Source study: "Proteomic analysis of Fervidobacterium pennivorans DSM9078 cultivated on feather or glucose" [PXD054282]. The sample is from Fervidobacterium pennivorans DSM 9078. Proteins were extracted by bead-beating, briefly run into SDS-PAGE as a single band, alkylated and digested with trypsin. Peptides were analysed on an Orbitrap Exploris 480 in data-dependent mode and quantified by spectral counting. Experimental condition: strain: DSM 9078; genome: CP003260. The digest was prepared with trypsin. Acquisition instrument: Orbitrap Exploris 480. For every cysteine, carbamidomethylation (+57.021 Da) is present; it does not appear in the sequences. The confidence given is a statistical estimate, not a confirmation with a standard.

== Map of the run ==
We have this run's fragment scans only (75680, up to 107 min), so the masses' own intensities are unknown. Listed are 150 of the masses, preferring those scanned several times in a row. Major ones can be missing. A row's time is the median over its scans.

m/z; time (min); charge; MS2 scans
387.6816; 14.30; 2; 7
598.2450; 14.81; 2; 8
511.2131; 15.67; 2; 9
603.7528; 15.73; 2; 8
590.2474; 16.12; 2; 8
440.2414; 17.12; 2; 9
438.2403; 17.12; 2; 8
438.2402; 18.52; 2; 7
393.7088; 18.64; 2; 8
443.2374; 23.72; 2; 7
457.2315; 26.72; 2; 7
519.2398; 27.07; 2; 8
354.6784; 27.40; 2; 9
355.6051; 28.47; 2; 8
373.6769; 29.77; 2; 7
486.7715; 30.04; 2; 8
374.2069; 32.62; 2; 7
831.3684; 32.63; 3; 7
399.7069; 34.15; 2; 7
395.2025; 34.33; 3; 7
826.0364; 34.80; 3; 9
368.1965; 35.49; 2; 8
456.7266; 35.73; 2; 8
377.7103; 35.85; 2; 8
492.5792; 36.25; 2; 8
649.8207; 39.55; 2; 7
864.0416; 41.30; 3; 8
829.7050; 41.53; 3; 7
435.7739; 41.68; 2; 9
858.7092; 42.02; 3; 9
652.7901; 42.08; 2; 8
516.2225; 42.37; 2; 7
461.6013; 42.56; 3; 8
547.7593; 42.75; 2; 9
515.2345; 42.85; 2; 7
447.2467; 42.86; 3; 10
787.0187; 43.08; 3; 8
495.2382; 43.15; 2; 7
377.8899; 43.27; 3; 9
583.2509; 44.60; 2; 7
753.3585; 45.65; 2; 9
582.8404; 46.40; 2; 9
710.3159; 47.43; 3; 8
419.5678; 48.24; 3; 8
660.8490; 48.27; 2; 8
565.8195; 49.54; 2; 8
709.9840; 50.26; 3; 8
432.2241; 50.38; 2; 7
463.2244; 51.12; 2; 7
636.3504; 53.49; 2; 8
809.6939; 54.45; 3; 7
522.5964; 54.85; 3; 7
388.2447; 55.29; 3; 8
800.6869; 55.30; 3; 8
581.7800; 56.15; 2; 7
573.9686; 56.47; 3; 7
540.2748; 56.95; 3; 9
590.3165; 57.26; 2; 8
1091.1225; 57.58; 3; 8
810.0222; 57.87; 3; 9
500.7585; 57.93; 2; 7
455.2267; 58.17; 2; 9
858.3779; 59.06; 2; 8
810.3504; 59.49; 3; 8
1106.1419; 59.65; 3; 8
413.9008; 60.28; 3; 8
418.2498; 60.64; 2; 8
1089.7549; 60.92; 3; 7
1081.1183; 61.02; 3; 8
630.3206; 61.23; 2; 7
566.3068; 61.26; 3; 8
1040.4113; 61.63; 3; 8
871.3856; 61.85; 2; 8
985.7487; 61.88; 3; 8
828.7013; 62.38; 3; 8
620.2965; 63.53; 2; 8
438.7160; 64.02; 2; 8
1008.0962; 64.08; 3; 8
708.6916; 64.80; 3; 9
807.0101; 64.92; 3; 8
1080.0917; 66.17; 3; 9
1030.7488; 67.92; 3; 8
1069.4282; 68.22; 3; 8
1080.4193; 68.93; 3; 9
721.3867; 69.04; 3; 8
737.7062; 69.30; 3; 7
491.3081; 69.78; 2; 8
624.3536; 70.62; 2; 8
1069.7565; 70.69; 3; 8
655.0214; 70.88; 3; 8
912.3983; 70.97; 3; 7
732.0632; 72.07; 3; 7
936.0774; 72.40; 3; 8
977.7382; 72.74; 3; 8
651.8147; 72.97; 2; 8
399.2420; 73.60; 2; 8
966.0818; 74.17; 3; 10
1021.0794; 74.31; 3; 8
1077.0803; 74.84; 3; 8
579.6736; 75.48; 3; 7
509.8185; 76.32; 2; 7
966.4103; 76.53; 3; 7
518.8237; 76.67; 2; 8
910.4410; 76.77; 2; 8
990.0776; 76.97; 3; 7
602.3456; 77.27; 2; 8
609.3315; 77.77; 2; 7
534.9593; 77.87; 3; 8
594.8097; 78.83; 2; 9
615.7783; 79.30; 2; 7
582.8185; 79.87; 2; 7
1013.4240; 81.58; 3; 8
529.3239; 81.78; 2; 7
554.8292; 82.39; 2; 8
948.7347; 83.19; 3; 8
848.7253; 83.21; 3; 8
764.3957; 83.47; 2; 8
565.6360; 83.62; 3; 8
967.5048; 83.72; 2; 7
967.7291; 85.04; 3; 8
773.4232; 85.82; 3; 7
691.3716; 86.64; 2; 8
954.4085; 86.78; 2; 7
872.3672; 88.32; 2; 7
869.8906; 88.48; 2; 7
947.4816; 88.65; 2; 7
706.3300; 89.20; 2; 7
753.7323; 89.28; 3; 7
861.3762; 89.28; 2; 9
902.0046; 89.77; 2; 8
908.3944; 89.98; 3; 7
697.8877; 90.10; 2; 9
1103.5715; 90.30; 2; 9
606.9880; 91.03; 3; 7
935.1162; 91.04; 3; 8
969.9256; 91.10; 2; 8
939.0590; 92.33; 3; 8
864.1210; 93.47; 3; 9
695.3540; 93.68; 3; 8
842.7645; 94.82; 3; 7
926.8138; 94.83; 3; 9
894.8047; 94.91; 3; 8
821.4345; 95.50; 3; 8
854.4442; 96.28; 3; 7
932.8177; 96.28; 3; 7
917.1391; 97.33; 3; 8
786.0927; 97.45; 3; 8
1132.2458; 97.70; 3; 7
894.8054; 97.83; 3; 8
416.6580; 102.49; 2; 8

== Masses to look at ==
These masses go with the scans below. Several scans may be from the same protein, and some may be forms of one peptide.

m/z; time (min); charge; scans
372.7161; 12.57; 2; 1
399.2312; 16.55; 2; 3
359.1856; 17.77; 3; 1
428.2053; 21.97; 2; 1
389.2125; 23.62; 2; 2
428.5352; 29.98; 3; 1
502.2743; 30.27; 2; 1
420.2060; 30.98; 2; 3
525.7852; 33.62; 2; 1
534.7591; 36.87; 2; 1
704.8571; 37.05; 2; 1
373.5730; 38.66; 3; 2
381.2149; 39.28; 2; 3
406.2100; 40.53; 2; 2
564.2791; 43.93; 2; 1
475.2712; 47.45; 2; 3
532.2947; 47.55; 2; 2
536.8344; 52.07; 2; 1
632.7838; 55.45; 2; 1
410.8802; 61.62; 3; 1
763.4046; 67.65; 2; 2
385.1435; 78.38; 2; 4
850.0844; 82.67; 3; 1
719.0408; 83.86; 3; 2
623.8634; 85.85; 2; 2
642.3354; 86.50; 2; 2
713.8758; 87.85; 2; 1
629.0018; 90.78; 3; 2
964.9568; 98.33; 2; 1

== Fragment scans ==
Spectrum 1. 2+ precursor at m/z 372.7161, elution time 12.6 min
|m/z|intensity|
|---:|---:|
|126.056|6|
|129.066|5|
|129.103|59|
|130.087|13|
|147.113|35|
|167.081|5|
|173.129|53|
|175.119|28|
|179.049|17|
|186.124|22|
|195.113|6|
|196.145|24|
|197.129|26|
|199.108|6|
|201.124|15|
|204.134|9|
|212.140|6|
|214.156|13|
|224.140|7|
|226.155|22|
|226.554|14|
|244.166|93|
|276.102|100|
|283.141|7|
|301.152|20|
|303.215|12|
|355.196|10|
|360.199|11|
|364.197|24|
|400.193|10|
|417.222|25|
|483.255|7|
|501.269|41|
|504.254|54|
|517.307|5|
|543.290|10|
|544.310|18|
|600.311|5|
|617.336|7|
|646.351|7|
Ranking: no confident match

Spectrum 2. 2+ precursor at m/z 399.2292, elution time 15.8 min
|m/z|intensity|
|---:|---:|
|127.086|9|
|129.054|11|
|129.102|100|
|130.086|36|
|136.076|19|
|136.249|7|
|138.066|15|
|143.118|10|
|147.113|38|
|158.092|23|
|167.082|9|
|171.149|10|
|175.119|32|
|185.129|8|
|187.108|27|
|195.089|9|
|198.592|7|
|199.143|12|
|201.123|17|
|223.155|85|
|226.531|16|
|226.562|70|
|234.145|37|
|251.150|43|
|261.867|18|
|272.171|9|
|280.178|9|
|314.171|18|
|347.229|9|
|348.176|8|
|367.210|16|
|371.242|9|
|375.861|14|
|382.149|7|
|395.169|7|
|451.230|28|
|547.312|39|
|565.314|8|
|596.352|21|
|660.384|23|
Ranking: {"HIAELSK": "very strong, 99%"}
Fragment matches: 129.102 -> y(1)-H2O; 130.086 -> y(1)-NH3; 147.113 -> y(1); 223.155 -> a(2); 234.145 -> y(2); 251.150 -> b(2); 314.171 -> int IAE; 347.229 -> y(3); 451.230 -> b(4); 547.312 -> y(5)

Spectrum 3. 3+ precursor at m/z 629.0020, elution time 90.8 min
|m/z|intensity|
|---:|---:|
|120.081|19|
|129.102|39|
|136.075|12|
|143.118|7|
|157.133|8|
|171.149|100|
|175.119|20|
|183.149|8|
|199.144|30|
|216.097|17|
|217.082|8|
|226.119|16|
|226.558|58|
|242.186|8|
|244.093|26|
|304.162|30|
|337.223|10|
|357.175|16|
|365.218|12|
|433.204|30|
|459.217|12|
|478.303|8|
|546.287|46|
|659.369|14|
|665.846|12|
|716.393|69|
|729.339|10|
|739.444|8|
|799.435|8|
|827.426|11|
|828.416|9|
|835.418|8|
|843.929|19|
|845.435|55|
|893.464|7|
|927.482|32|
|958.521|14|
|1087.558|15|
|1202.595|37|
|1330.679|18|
Ranking: {"VVNELKDEIEGLLEER": "very strong, 99%"}
Fragment matches: 171.149 -> a(2); 175.119 -> y(1); 199.144 -> b(2); 216.097 -> int NE-CO; 242.186 -> int LK; 244.093 -> int NE; 304.162 -> y(2); 357.175 -> int NEL; 433.204 -> y(3); 546.287 -> y(4); 659.369 -> y(5); 665.846 -> y(11)++; 716.393 -> y(6); 827.426 -> y(7)-H2O; 828.416 -> y(7)-NH3; 835.418 -> y(14)-NH3++; 843.929 -> y(14)++; 845.435 -> y(7); 893.464 -> y(15)++; 927.482 -> b(8); 958.521 -> y(8); 1087.558 -> y(9); 1202.595 -> y(10); 1330.679 -> y(11)

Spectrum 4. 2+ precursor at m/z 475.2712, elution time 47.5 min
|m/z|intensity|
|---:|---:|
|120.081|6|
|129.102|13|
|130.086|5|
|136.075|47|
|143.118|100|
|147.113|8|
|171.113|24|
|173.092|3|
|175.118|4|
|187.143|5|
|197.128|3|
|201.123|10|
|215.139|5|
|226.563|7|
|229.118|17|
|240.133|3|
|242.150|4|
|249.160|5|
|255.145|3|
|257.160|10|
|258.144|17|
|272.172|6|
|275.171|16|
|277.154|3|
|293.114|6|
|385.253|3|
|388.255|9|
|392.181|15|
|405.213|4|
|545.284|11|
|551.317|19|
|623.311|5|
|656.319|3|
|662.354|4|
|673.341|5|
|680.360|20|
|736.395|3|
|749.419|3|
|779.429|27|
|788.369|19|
Ranking: {"GIVEYIQK": "very strong, 99%"}
Fragment matches: 129.102 -> y(1)-H2O; 130.086 -> y(1)-NH3; 136.075 -> imm(Y); 143.118 -> a(2); 147.113 -> y(1); 171.113 -> b(2); 201.123 -> int VE-CO; 229.118 -> int VE; 242.150 -> int IQ; 249.160 -> int YI-CO; 257.160 -> y(2)-H2O; 258.144 -> y(2)-NH3; 275.171 -> y(2); 277.154 -> int YI; 293.114 -> int EY; 388.255 -> y(3); 392.181 -> int VEY; 405.213 -> int YIQ; 551.317 -> y(4); 662.354 -> y(5)-H2O; 680.360 -> y(5); 779.429 -> y(6)

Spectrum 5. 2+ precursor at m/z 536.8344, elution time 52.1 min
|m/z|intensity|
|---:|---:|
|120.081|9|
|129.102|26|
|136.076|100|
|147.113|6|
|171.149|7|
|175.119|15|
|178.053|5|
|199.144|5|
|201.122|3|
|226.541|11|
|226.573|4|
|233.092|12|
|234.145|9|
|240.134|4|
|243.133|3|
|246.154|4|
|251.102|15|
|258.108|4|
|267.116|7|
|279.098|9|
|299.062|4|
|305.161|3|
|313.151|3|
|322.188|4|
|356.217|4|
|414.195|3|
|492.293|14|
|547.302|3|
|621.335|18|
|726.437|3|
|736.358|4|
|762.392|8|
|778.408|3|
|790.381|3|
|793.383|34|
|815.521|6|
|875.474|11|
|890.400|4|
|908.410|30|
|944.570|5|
Ranking: {"KELIELISK": "strong, 90%"}
Fragment matches: 129.102 -> y(1)-H2O; 147.113 -> y(1); 234.145 -> y(2); 240.134 -> b(2)-H2O; 726.437 -> b(6); 815.521 -> y(7); 944.570 -> y(8)
Looks chimeric with: YDGDEGLFR (2+, m/z 536.24): 175.119 -> y(1); 279.098 -> b(2); 322.188 -> y(2); 492.293 -> y(4); 621.335 -> y(5); 736.358 -> y(6); 793.383 -> y(7); 908.410 -> y(8)

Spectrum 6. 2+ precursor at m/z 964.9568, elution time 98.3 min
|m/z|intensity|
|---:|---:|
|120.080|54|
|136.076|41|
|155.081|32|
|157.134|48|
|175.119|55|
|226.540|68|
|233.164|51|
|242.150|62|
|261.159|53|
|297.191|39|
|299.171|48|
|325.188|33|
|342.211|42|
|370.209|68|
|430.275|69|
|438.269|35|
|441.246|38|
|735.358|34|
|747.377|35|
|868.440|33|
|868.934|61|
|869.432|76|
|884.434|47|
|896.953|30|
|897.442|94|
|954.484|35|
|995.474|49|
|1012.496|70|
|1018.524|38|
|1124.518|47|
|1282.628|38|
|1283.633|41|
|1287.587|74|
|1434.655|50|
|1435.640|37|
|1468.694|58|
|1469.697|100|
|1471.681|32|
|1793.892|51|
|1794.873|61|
Ranking: {"LFYAFYETEFDQLSR": "strong, 90%"}
Fragment matches: 120.080 -> imm(F); 136.076 -> imm(Y); 175.119 -> y(1); 233.164 -> a(2); 261.159 -> b(2); 747.377 -> y(6)-H2O; 995.474 -> y(8); 1124.518 -> y(9); 1287.587 -> y(10); 1434.655 -> y(11)
Looks chimeric with: AIGAGLAMGIGAIGPGIGEGNVGAHAMDAIAR (3+, m/z 963.50): 242.150 -> b(3); 370.209 -> b(5); 430.275 -> y(4); 884.434 -> y(8); 1012.496 -> y(10); 1282.628 -> y(13); 1468.694 -> y(15)

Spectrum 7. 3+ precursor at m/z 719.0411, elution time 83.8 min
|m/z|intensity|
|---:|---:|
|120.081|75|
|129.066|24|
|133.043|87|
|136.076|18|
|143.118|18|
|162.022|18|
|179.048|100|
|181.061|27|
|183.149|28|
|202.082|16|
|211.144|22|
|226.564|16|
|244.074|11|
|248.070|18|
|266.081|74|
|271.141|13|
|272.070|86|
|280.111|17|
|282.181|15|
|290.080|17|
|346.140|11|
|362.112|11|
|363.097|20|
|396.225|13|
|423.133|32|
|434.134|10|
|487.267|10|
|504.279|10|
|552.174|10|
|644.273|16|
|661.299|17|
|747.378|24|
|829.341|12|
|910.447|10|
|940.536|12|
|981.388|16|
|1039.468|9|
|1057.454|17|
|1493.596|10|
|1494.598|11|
Ranking: {"GLPNRVFGVFGTYGWSGGGVK": "weak, 60%"}
Fragment matches: 120.081 -> imm(F); 136.076 -> imm(Y); 143.118 -> a(2); 504.279 -> y(6); 747.378 -> y(8); 910.447 -> y(9); 940.536 -> b(9)

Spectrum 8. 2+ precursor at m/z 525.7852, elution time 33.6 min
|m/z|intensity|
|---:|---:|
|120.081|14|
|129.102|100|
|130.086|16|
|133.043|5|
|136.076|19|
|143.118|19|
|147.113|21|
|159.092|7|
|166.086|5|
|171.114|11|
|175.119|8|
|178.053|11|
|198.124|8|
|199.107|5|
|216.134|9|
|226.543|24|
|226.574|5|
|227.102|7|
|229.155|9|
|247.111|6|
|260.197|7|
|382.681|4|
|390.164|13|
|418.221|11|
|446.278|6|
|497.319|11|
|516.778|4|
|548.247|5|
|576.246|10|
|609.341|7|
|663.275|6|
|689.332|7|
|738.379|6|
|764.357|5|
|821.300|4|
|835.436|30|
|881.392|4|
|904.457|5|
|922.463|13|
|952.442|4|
Ranking: {"KSPEYWIK": "very strong, 99%"}
Fragment matches: 129.102 -> y(1)-H2O; 130.086 -> y(1)-NH3; 136.076 -> imm(Y); 147.113 -> y(1); 159.092 -> imm(W); 198.124 -> b(2)-H2O; 199.107 -> b(2)-NH3; 216.134 -> b(2); 260.197 -> y(2); 390.164 -> int PEY; 418.221 -> y(6)++; 446.278 -> y(3); 516.778 -> parent-H2O++; 576.246 -> int PEYW; 609.341 -> y(4); 689.332 -> int PEYWI; 738.379 -> y(5); 835.436 -> y(6); 904.457 -> b(7); 922.463 -> y(7)

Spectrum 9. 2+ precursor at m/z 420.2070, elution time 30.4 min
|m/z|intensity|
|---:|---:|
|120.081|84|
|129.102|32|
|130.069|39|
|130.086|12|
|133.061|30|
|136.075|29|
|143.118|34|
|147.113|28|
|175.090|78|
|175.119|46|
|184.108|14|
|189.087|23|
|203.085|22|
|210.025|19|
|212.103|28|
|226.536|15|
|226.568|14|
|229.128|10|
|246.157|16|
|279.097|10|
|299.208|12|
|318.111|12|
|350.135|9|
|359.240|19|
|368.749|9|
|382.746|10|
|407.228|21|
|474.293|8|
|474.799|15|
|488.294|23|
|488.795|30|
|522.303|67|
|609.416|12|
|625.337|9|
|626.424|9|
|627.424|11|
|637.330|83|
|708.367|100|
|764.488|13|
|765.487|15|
Ranking: {"MADYIAR": "very strong, 99%"}
Fragment matches: 136.075 -> imm(Y); 175.090 -> a(2); 175.119 -> y(1); 203.085 -> b(2); 229.128 -> y(2)-NH3; 246.157 -> y(2); 279.097 -> int DY; 318.111 -> b(3); 350.135 -> int ADY; 359.240 -> y(3); 522.303 -> y(4); 637.330 -> y(5); 708.367 -> y(6)

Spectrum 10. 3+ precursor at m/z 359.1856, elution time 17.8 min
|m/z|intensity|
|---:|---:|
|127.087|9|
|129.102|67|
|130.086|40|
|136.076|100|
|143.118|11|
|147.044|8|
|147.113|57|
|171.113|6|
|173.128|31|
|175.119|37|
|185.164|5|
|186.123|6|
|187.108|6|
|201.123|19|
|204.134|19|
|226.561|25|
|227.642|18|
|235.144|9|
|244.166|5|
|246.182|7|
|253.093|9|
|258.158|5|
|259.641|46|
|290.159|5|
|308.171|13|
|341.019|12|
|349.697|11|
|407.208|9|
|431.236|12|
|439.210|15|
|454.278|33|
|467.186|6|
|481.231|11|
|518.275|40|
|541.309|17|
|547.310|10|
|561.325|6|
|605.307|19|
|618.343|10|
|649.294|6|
Ranking: {"YVDHDVTVK": "very strong, 99%"}
Fragment matches: 129.102 -> y(1)-H2O; 130.086 -> y(1)-NH3; 136.076 -> imm(Y); 147.113 -> y(1); 235.144 -> a(2); 246.182 -> y(2); 349.697 -> y(6)++; 407.208 -> y(7)++; 467.186 -> int VDHD; 561.325 -> y(5)

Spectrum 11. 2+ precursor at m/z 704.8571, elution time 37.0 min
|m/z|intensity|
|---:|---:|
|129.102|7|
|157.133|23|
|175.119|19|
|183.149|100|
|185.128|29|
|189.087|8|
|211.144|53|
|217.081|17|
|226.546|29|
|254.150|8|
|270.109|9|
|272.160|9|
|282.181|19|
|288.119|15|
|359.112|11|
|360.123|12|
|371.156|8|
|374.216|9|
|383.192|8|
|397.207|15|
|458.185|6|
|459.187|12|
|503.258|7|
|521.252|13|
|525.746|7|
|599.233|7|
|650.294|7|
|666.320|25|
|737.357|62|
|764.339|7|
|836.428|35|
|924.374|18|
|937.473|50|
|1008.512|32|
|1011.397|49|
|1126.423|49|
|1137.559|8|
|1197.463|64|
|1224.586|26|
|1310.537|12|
Ranking: {"LASEATVAYEQAR": "very strong, 99%"}
Fragment matches: 157.133 -> a(2); 175.119 -> y(1); 185.128 -> b(2); 254.150 -> b(3)-H2O; 270.109 -> int ASE-H2O; 272.160 -> b(3); 288.119 -> int ASE; 374.216 -> y(3); 383.192 -> b(4)-H2O; 503.258 -> y(4); 666.320 -> y(5); 737.357 -> y(6); 836.428 -> y(7); 937.473 -> y(8); 1008.512 -> y(9); 1137.559 -> y(10); 1224.586 -> y(11)

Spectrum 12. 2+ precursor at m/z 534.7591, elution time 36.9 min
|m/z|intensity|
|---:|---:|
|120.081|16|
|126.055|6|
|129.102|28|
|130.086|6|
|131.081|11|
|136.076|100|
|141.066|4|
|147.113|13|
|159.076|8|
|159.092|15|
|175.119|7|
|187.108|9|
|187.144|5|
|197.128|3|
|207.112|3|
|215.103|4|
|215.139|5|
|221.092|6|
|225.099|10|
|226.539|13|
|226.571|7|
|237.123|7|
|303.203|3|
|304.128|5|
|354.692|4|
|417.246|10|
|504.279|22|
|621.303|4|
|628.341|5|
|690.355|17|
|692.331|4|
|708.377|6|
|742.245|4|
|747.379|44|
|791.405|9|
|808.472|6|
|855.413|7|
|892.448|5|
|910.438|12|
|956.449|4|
Ranking: {"GTYGWSGGGVK": "very strong, 99%"}
Fragment matches: 129.102 -> y(1)-H2O; 130.086 -> y(1)-NH3; 131.081 -> a(2); 136.076 -> imm(Y); 141.066 -> b(2)-H2O; 147.113 -> y(1); 159.076 -> b(2); 159.092 -> imm(W); 221.092 -> int YG; 303.203 -> y(3); 304.128 -> b(3)-H2O; 417.246 -> y(5); 504.279 -> y(6); 690.355 -> y(7); 747.379 -> y(8); 910.438 -> y(9)

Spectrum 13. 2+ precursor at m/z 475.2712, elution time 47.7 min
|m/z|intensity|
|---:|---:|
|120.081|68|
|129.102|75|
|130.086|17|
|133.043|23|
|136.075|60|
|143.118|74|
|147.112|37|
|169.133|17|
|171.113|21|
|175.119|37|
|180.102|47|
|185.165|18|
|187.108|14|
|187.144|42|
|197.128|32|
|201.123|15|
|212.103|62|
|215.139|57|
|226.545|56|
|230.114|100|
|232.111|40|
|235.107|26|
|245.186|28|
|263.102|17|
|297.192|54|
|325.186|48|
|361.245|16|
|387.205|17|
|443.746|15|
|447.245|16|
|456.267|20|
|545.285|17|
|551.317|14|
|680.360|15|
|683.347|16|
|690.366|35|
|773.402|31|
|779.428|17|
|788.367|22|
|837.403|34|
The same precursor as scan 4 and at about the same time. Shared peaks include scan 4's b(2), y(1), y(4), y(5) and y(6).
Ranking: {"GIVEYIQK": "very strong, 98%"}
Fragment matches: 129.102 -> y(1)-H2O; 130.086 -> y(1)-NH3; 136.075 -> imm(Y); 143.118 -> a(2); 147.112 -> y(1); 171.113 -> b(2); 551.317 -> y(4); 680.360 -> y(5); 779.428 -> y(6)

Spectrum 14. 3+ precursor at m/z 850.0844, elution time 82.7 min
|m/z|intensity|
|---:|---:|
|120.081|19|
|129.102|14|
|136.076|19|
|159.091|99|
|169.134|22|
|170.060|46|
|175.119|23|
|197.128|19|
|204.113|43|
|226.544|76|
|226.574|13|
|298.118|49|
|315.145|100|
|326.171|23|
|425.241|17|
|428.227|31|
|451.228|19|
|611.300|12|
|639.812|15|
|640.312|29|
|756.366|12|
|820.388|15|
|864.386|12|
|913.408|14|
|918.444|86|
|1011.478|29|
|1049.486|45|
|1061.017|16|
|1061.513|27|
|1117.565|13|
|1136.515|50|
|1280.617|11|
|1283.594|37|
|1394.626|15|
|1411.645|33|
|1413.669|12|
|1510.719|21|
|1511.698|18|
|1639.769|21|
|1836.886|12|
Ranking: {"WQLVGEPVEVQFSPKEEDFER": "very strong, 99%"}
Fragment matches: 120.081 -> imm(F); 159.091 -> imm(W); 169.134 -> int PV-CO; 175.119 -> y(1); 197.128 -> int PV; 298.118 -> b(2)-NH3; 315.145 -> b(2); 326.171 -> int EPV; 425.241 -> int PVEV; 428.227 -> b(3); 451.228 -> y(3); 820.388 -> y(13)++; 918.444 -> y(15)++; 1011.478 -> y(17)++; 1049.486 -> y(8); 1061.017 -> y(18)++; 1061.513 -> y(18)++ isotope; 1117.565 -> y(19)++; 1136.515 -> y(9); 1283.594 -> y(10); 1394.626 -> y(11)-NH3; 1411.645 -> y(11); 1510.719 -> y(12); 1639.769 -> y(13); 1836.886 -> b(16)-NH3

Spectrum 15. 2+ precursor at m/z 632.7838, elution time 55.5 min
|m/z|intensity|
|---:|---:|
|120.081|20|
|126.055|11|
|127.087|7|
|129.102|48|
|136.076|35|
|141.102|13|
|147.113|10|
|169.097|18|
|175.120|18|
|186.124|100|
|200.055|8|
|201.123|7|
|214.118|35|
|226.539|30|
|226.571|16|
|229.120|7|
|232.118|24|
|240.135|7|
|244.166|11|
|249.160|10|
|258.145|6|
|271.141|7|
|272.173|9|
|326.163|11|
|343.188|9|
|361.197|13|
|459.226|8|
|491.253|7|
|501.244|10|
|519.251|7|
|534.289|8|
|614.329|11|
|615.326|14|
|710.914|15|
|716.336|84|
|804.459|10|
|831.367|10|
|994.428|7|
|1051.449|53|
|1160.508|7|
Ranking: {"NVGYDPEEWR": "very strong, 99%"}
Fragment matches: 136.076 -> imm(Y); 175.120 -> y(1); 186.124 -> a(2); 214.118 -> b(2); 271.141 -> b(3); 343.188 -> y(2)-H2O; 361.197 -> y(2); 716.336 -> y(5); 831.367 -> y(6); 994.428 -> y(7); 1051.449 -> y(8)

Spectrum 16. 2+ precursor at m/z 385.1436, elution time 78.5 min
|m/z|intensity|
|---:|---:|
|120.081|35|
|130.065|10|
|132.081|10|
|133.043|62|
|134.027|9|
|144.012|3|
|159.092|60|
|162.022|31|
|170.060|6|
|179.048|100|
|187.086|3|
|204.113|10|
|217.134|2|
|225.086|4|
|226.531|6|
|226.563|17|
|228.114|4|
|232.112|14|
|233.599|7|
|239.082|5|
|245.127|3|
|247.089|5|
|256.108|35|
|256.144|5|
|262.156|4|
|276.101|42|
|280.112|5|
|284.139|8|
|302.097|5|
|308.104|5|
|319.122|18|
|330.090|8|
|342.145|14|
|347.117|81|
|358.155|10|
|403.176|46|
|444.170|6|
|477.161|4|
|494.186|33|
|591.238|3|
Ranking: not identified

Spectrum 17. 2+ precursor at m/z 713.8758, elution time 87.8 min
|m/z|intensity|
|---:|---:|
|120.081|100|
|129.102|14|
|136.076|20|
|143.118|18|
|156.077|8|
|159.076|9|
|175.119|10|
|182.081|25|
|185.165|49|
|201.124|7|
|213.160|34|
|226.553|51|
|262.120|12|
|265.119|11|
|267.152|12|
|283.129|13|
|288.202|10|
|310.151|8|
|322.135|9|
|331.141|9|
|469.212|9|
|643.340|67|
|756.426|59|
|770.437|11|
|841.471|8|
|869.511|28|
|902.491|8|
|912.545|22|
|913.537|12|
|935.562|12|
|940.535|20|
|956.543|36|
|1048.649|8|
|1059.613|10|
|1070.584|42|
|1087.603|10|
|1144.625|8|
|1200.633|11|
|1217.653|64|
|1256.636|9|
Ranking: {"GLPNRVFGVFGTY": "very strong, 99%"}
Fragment matches: 120.081 -> imm(F); 136.076 -> imm(Y); 143.118 -> a(2); 182.081 -> y(1); 265.119 -> y(2)-H2O; 283.129 -> y(2); 469.212 -> y(4)-H2O; 841.471 -> b(8); 912.545 -> a(9); 940.535 -> b(9); 1059.613 -> a(10); 1070.584 -> b(10)-NH3; 1087.603 -> b(10); 1144.625 -> b(11); 1256.636 -> y(11)

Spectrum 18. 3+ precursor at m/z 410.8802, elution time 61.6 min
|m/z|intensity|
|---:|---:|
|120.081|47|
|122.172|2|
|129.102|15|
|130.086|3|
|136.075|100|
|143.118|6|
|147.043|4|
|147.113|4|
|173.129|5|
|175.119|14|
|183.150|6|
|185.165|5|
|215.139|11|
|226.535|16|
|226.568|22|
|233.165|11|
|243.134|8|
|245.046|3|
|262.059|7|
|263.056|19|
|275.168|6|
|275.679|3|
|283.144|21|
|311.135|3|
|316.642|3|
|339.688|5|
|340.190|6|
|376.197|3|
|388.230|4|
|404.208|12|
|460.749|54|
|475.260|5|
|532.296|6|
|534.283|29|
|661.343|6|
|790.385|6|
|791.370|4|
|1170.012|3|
Ranking: {"YFLEEFARR": "very strong, 99%"}
Fragment matches: 120.081 -> imm(F); 136.075 -> imm(Y); 175.119 -> y(1); 215.139 -> int LE-CO; 243.134 -> int LE; 275.168 -> y(4)++; 283.144 -> a(2); 311.135 -> b(2); 339.688 -> y(5)++; 404.208 -> y(6)++; 460.749 -> y(7)++; 532.296 -> y(4)-NH3; 534.283 -> y(8)++; 661.343 -> y(5)-NH3; 790.385 -> y(6)-NH3

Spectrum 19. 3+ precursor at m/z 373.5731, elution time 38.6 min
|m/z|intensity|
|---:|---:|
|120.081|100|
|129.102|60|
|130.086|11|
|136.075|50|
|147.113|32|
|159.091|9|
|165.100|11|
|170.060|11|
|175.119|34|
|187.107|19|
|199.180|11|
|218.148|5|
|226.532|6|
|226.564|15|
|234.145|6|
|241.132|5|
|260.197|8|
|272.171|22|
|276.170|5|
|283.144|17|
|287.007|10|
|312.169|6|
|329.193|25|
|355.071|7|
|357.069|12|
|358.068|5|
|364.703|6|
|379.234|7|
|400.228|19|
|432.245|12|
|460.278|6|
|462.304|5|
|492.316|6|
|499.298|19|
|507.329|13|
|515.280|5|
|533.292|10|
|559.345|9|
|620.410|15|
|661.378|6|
Ranking: {"KPPLAIVAPGR": "very strong, 99%"}
Fragment matches: 165.100 -> y(3)++; 175.119 -> y(1); 312.169 -> y(3)-NH3; 329.193 -> y(3); 379.234 -> int PPLA; 400.228 -> y(4); 492.316 -> int PPLAI; 499.298 -> y(5); 507.329 -> b(5); 620.410 -> b(6)

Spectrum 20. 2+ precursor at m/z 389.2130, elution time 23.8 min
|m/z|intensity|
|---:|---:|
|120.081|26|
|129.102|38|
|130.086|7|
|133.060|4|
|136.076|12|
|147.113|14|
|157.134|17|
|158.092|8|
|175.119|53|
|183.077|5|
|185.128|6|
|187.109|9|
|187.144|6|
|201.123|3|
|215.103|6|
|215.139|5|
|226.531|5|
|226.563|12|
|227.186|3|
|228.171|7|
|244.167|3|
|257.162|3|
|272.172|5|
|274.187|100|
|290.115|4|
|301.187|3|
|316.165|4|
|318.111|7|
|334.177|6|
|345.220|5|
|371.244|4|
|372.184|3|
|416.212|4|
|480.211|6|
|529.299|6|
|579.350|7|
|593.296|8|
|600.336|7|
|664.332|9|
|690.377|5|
Ranking: {"LAIDM[+15.9949]AK": "very strong, 99%"}
Fragment matches: 129.102 -> y(1)-H2O; 130.086 -> y(1)-NH3; 147.113 -> y(1); 157.134 -> a(2); 185.128 -> b(2); 201.123 -> y(2)-NH3; 301.187 -> y(3)-CH4SO; 416.212 -> y(4)-CH4SO; 480.211 -> y(4); 529.299 -> y(5)-CH4SO; 593.296 -> y(5); 600.336 -> y(6)-CH4SO; 664.332 -> y(6)

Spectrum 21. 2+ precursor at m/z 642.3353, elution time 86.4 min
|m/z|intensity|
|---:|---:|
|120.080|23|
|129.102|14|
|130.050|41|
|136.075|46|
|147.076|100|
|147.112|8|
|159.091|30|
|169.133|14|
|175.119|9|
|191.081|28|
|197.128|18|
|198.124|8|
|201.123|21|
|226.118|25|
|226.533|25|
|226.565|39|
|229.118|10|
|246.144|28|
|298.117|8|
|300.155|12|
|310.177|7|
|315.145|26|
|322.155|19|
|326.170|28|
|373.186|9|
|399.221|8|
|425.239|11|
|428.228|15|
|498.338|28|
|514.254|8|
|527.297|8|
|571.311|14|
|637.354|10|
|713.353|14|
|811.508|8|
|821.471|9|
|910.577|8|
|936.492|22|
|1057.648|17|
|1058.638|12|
Relative to scan 14, the neutral mass is about 1264.58 Da lighter. The peaks in common include that scan's b(2) and b(3). Shifted by that mass: scan 14's y(12) to 246.144 (y(2) here).
Ranking: {"WQLVGEPVEVQ": "very strong, 99%"}
Fragment matches: 130.050 -> y(1)-NH3; 147.076 -> y(1); 159.091 -> imm(W); 229.118 -> y(2)-NH3; 246.144 -> y(2); 298.117 -> b(2)-NH3; 315.145 -> b(2); 326.170 -> int EPV; 399.221 -> int LVGE; 425.239 -> int PVEV; 428.228 -> b(3); 527.297 -> b(4); 571.311 -> y(5)

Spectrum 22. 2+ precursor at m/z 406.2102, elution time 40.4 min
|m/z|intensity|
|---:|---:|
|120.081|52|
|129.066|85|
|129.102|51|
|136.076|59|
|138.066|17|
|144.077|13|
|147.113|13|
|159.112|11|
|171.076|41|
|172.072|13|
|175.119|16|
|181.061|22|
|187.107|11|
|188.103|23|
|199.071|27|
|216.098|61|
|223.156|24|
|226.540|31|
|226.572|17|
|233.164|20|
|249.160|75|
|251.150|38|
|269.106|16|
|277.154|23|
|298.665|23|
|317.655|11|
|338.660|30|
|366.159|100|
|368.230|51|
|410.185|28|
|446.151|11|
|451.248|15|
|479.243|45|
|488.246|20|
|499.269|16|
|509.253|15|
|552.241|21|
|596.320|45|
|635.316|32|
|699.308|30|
Ranking: {"TNPMHIV": "strong, 85%"}
Fragment matches: 188.103 -> a(2); 199.071 -> b(2)-NH3; 216.098 -> b(2); 298.665 -> y(5)++; 366.159 -> int PMH; 368.230 -> y(3); 479.243 -> int PMHI; 499.269 -> y(4); 596.320 -> y(5)

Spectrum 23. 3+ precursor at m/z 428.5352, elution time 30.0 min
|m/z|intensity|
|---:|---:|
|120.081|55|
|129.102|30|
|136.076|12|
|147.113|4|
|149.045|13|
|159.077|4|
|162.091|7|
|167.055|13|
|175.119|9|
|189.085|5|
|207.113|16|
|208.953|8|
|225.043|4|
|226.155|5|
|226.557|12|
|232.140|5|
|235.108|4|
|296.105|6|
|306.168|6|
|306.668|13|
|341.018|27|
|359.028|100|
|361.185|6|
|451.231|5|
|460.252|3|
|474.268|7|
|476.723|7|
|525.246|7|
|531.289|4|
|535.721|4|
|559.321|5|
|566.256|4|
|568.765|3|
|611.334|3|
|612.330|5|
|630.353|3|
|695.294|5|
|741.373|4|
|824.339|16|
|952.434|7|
Ranking: {"FSPKEEDFER": "very strong, 99%"}
Fragment matches: 120.081 -> imm(F); 175.119 -> y(1); 207.113 -> a(2); 235.108 -> b(2); 451.231 -> y(3); 460.252 -> b(4); 476.723 -> y(7)++; 525.246 -> y(8)++; 566.256 -> y(4); 568.765 -> y(9)++; 695.294 -> y(5); 824.339 -> y(6); 952.434 -> y(7)

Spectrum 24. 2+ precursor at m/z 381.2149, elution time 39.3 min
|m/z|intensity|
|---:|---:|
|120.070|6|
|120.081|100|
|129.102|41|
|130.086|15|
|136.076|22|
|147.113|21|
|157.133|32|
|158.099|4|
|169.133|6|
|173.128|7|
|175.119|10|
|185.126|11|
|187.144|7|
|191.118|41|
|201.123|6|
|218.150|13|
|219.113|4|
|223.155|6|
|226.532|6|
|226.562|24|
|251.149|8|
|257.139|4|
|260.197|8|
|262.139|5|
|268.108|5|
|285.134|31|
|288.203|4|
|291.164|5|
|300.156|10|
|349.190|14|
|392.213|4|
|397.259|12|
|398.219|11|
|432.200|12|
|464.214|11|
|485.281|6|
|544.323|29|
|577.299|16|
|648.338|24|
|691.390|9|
Compared with scan 20, this peptide measures about 16.00 Da lighter. Recurring here: scan 20's b(2) and y(1). Shifted by that mass: that scan's y(4) to 464.214, y(5) to 577.299, y(6) to 648.338.
Ranking: {"LAIDMAK": "very strong, 99%"}
Fragment matches: 129.102 -> y(1)-H2O; 130.086 -> y(1)-NH3; 147.113 -> y(1); 157.133 -> a(2); 185.126 -> b(2); 201.123 -> y(2)-NH3; 218.150 -> y(2); 300.156 -> int AID; 349.190 -> y(3); 464.214 -> y(4); 577.299 -> y(5); 648.338 -> y(6)

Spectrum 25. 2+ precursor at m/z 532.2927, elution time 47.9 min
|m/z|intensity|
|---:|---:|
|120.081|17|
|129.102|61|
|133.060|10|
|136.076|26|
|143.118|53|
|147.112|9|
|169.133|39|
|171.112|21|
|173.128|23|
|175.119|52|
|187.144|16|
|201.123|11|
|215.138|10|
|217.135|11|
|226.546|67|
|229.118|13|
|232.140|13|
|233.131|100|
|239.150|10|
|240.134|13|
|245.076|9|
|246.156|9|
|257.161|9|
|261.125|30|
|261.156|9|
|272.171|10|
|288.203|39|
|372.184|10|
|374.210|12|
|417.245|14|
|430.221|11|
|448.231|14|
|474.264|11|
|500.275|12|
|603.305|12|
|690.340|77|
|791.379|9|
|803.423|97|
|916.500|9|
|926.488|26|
Ranking: unassigned

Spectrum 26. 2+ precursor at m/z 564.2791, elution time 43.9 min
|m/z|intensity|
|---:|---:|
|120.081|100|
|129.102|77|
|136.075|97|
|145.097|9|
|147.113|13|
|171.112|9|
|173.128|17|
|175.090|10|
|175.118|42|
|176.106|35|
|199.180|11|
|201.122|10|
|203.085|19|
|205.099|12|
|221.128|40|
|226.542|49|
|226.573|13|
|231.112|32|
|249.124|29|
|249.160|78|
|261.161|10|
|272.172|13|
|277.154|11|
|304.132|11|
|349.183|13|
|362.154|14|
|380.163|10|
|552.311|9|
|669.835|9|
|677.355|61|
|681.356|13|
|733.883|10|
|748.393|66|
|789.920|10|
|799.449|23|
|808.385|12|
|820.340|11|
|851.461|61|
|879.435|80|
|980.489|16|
Ranking: {"FTMAISQSSR": "very strong, 99%"}
Fragment matches: 120.081 -> imm(F); 173.128 -> int IS-CO; 175.090 -> int MA-CO; 175.118 -> y(1); 201.122 -> int IS; 203.085 -> int MA; 221.128 -> a(2); 231.112 -> b(2)-H2O; 249.124 -> b(2); 304.132 -> int TMA; 349.183 -> y(3); 362.154 -> b(3)-H2O; 380.163 -> b(3); 677.355 -> y(6); 748.393 -> y(7); 879.435 -> y(8); 980.489 -> y(9)

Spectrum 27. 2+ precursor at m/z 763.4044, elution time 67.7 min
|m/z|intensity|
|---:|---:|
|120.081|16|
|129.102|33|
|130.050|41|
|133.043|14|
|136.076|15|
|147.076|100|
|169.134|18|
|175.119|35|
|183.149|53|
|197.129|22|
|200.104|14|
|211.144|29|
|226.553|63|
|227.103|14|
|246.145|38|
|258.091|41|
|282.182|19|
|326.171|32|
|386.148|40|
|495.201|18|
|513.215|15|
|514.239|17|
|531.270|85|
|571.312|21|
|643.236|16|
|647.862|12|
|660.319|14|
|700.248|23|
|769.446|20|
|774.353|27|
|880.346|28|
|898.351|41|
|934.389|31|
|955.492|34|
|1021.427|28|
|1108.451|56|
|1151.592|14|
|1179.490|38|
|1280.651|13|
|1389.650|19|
Compared with scan 21, the neutral mass is about 242.14 Da heavier. Shared peaks include that scan's y(1), y(2) and y(5). Shifted by that mass: that scan's b(4) to 769.446 (b(6) here).
Ranking: {"NKWQLVGEPVEVQ": "moderate, 70%"}
Fragment matches: 130.050 -> y(1)-NH3; 147.076 -> y(1); 246.145 -> y(2); 326.171 -> int EPV; 571.312 -> y(5); 769.446 -> b(6); 955.492 -> b(8); 1280.651 -> b(11)

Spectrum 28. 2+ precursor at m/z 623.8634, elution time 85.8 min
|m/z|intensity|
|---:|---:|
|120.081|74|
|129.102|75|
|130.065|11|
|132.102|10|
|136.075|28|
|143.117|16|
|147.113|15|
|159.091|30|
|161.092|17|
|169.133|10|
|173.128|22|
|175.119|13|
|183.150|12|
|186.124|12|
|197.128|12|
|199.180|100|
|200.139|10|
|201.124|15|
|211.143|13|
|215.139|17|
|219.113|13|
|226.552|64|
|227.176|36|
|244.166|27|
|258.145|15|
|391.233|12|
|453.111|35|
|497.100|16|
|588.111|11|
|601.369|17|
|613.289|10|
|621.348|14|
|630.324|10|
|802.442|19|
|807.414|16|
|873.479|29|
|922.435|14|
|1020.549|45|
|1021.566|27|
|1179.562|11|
Ranking: {"LIFASNPLFPK": "very strong, 99%"}
Fragment matches: 120.081 -> imm(F); 129.102 -> y(1)-H2O; 147.113 -> y(1); 199.180 -> a(2); 227.176 -> b(2); 244.166 -> y(2); 391.233 -> y(3); 601.369 -> y(5); 802.442 -> y(7); 873.479 -> y(8); 1020.549 -> y(9)

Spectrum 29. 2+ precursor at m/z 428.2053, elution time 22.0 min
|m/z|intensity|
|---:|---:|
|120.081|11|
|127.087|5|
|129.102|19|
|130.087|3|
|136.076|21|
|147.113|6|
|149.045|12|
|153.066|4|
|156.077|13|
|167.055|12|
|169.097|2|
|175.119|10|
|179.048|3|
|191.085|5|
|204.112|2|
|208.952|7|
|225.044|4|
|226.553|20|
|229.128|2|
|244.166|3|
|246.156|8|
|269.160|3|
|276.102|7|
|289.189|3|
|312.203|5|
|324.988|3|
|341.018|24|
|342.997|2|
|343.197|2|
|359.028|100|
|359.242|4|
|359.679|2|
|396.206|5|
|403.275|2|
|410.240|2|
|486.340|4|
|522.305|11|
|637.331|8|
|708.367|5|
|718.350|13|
Against scan 9, this peptide measures about 16.00 Da heavier. The peaks in common include scan 9's y(1), y(2), y(3), y(4), y(5) and y(6).
Ranking: {"M[+15.9949]ADYIAR": "very strong, 99%"}
Fragment matches: 136.076 -> imm(Y); 175.119 -> y(1); 191.085 -> a(2); 229.128 -> y(2)-NH3; 246.156 -> y(2); 359.242 -> y(3); 396.206 -> parent-CH4SO++; 522.305 -> y(4); 637.331 -> y(5); 708.367 -> y(6)

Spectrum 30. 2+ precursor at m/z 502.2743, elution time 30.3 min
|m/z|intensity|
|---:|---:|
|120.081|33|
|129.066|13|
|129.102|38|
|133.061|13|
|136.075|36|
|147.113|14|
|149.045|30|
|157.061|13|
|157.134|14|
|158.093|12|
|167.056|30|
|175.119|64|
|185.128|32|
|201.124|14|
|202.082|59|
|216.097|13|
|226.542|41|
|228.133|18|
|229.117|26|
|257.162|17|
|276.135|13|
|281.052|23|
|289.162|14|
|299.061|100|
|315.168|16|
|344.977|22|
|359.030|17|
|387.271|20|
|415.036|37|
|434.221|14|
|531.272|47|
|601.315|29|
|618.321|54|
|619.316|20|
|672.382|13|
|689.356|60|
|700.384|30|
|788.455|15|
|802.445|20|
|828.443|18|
Ranking: {"TNDVNVTLK": "very weak, 30%"}
Fragment matches: 129.102 -> y(1)-H2O; 147.113 -> y(1); 216.097 -> b(2); 788.455 -> y(7)

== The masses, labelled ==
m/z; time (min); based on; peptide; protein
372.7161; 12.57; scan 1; no label; -
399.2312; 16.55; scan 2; HIAELSK; Cysteine desulfurase (H9UDZ5)
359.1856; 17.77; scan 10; YVDHDVTVK; pheS
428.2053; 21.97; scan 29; M[+15.9949]ADYIAR; Flavoprotein (H9UB99)
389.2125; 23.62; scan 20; LAIDM[+15.9949]AK; Flavoprotein (H9UB99)
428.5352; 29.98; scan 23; FSPKEEDFER; Flavoprotein (H9UB99)
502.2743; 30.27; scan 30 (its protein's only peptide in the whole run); TNDVNVTLK (only a guess); purQ, if the peptide is right (rests on one peptide)
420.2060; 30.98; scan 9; MADYIAR; Flavoprotein (H9UB99)
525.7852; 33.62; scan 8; KSPEYWIK; Haloacid dehalogenase superfamily enzyme, subfamily IA (H9UDC3)
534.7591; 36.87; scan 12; GTYGWSGGGVK; Flavoprotein (H9UB99)
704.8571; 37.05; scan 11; LASEATVAYEQAR; Cysteine desulfurase (H9UDZ5)
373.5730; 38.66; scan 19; KPPLAIVAPGR; pheS
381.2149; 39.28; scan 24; LAIDMAK; Flavoprotein (H9UB99)
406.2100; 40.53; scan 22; TNPMHIV; Flavoprotein (H9UB99)
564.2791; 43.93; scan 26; FTMAISQSSR; Haloacid dehalogenase superfamily enzyme, subfamily IA (H9UDC3)
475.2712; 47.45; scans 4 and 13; GIVEYIQK; Flavoprotein (H9UB99)
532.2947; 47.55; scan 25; no label; -
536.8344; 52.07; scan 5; KELIELISK; Haloacid dehalogenase superfamily enzyme, subfamily IA (H9UDC3)
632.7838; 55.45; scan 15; NVGYDPEEWR; pheS
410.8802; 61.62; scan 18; YFLEEFARR; pheS
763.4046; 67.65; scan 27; NKWQLVGEPVEVQ (uncertain); Flavoprotein (H9UB99), if the peptide is right
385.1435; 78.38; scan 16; no label; -
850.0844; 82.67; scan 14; WQLVGEPVEVQFSPKEEDFER; Flavoprotein (H9UB99)
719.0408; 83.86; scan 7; GLPNRVFGVFGTYGWSGGGVK (uncertain); Flavoprotein (H9UB99), if the peptide is right
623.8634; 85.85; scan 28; LIFASNPLFPK; Haloacid dehalogenase superfamily enzyme, subfamily IA (H9UDC3)
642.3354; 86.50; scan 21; WQLVGEPVEVQ; Flavoprotein (H9UB99)
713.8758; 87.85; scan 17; GLPNRVFGVFGTY; Flavoprotein (H9UB99)
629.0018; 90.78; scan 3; VVNELKDEIEGLLEER; pheS
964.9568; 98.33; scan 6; LFYAFYETEFDQLSR; Haloacid dehalogenase superfamily enzyme, subfamily IA (H9UDC3)

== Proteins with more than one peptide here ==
- Scans 2 and 11: 2 peptides of Cysteine desulfurase (Ferpe_1680, H9UDZ5). These scans cover residues 67-79 and 308-314 of its 419 residues.
- Scans 3, 10, 15, 18 and 19: 5 peptides of Phenylalanine--tRNA ligase alpha subunit (pheS, H9UCV2). These scans cover residues 67-82, 190-200, 221-229, 233-241 and 289-298 of its 333 residues.
- Scans 4, 9, 12, 13, 14, 17, 20, 21, 22, 23, 24 and 29: 9 peptides of Flavoprotein (Ferpe_0664, H9UB99). These scans cover residues 231-237, 266-272, 331-359, 362-382 and 386-392 of its 397 residues. Scans 7 and 27 may belong here too.
- Scans 5, 6, 8, 26 and 28: 5 peptides of Haloacid dehalogenase superfamily enzyme, subfamily IA (Ferpe_1447, H9UDC3). These scans cover residues 72-104, 110-118 and 123-133 of its 215 residues.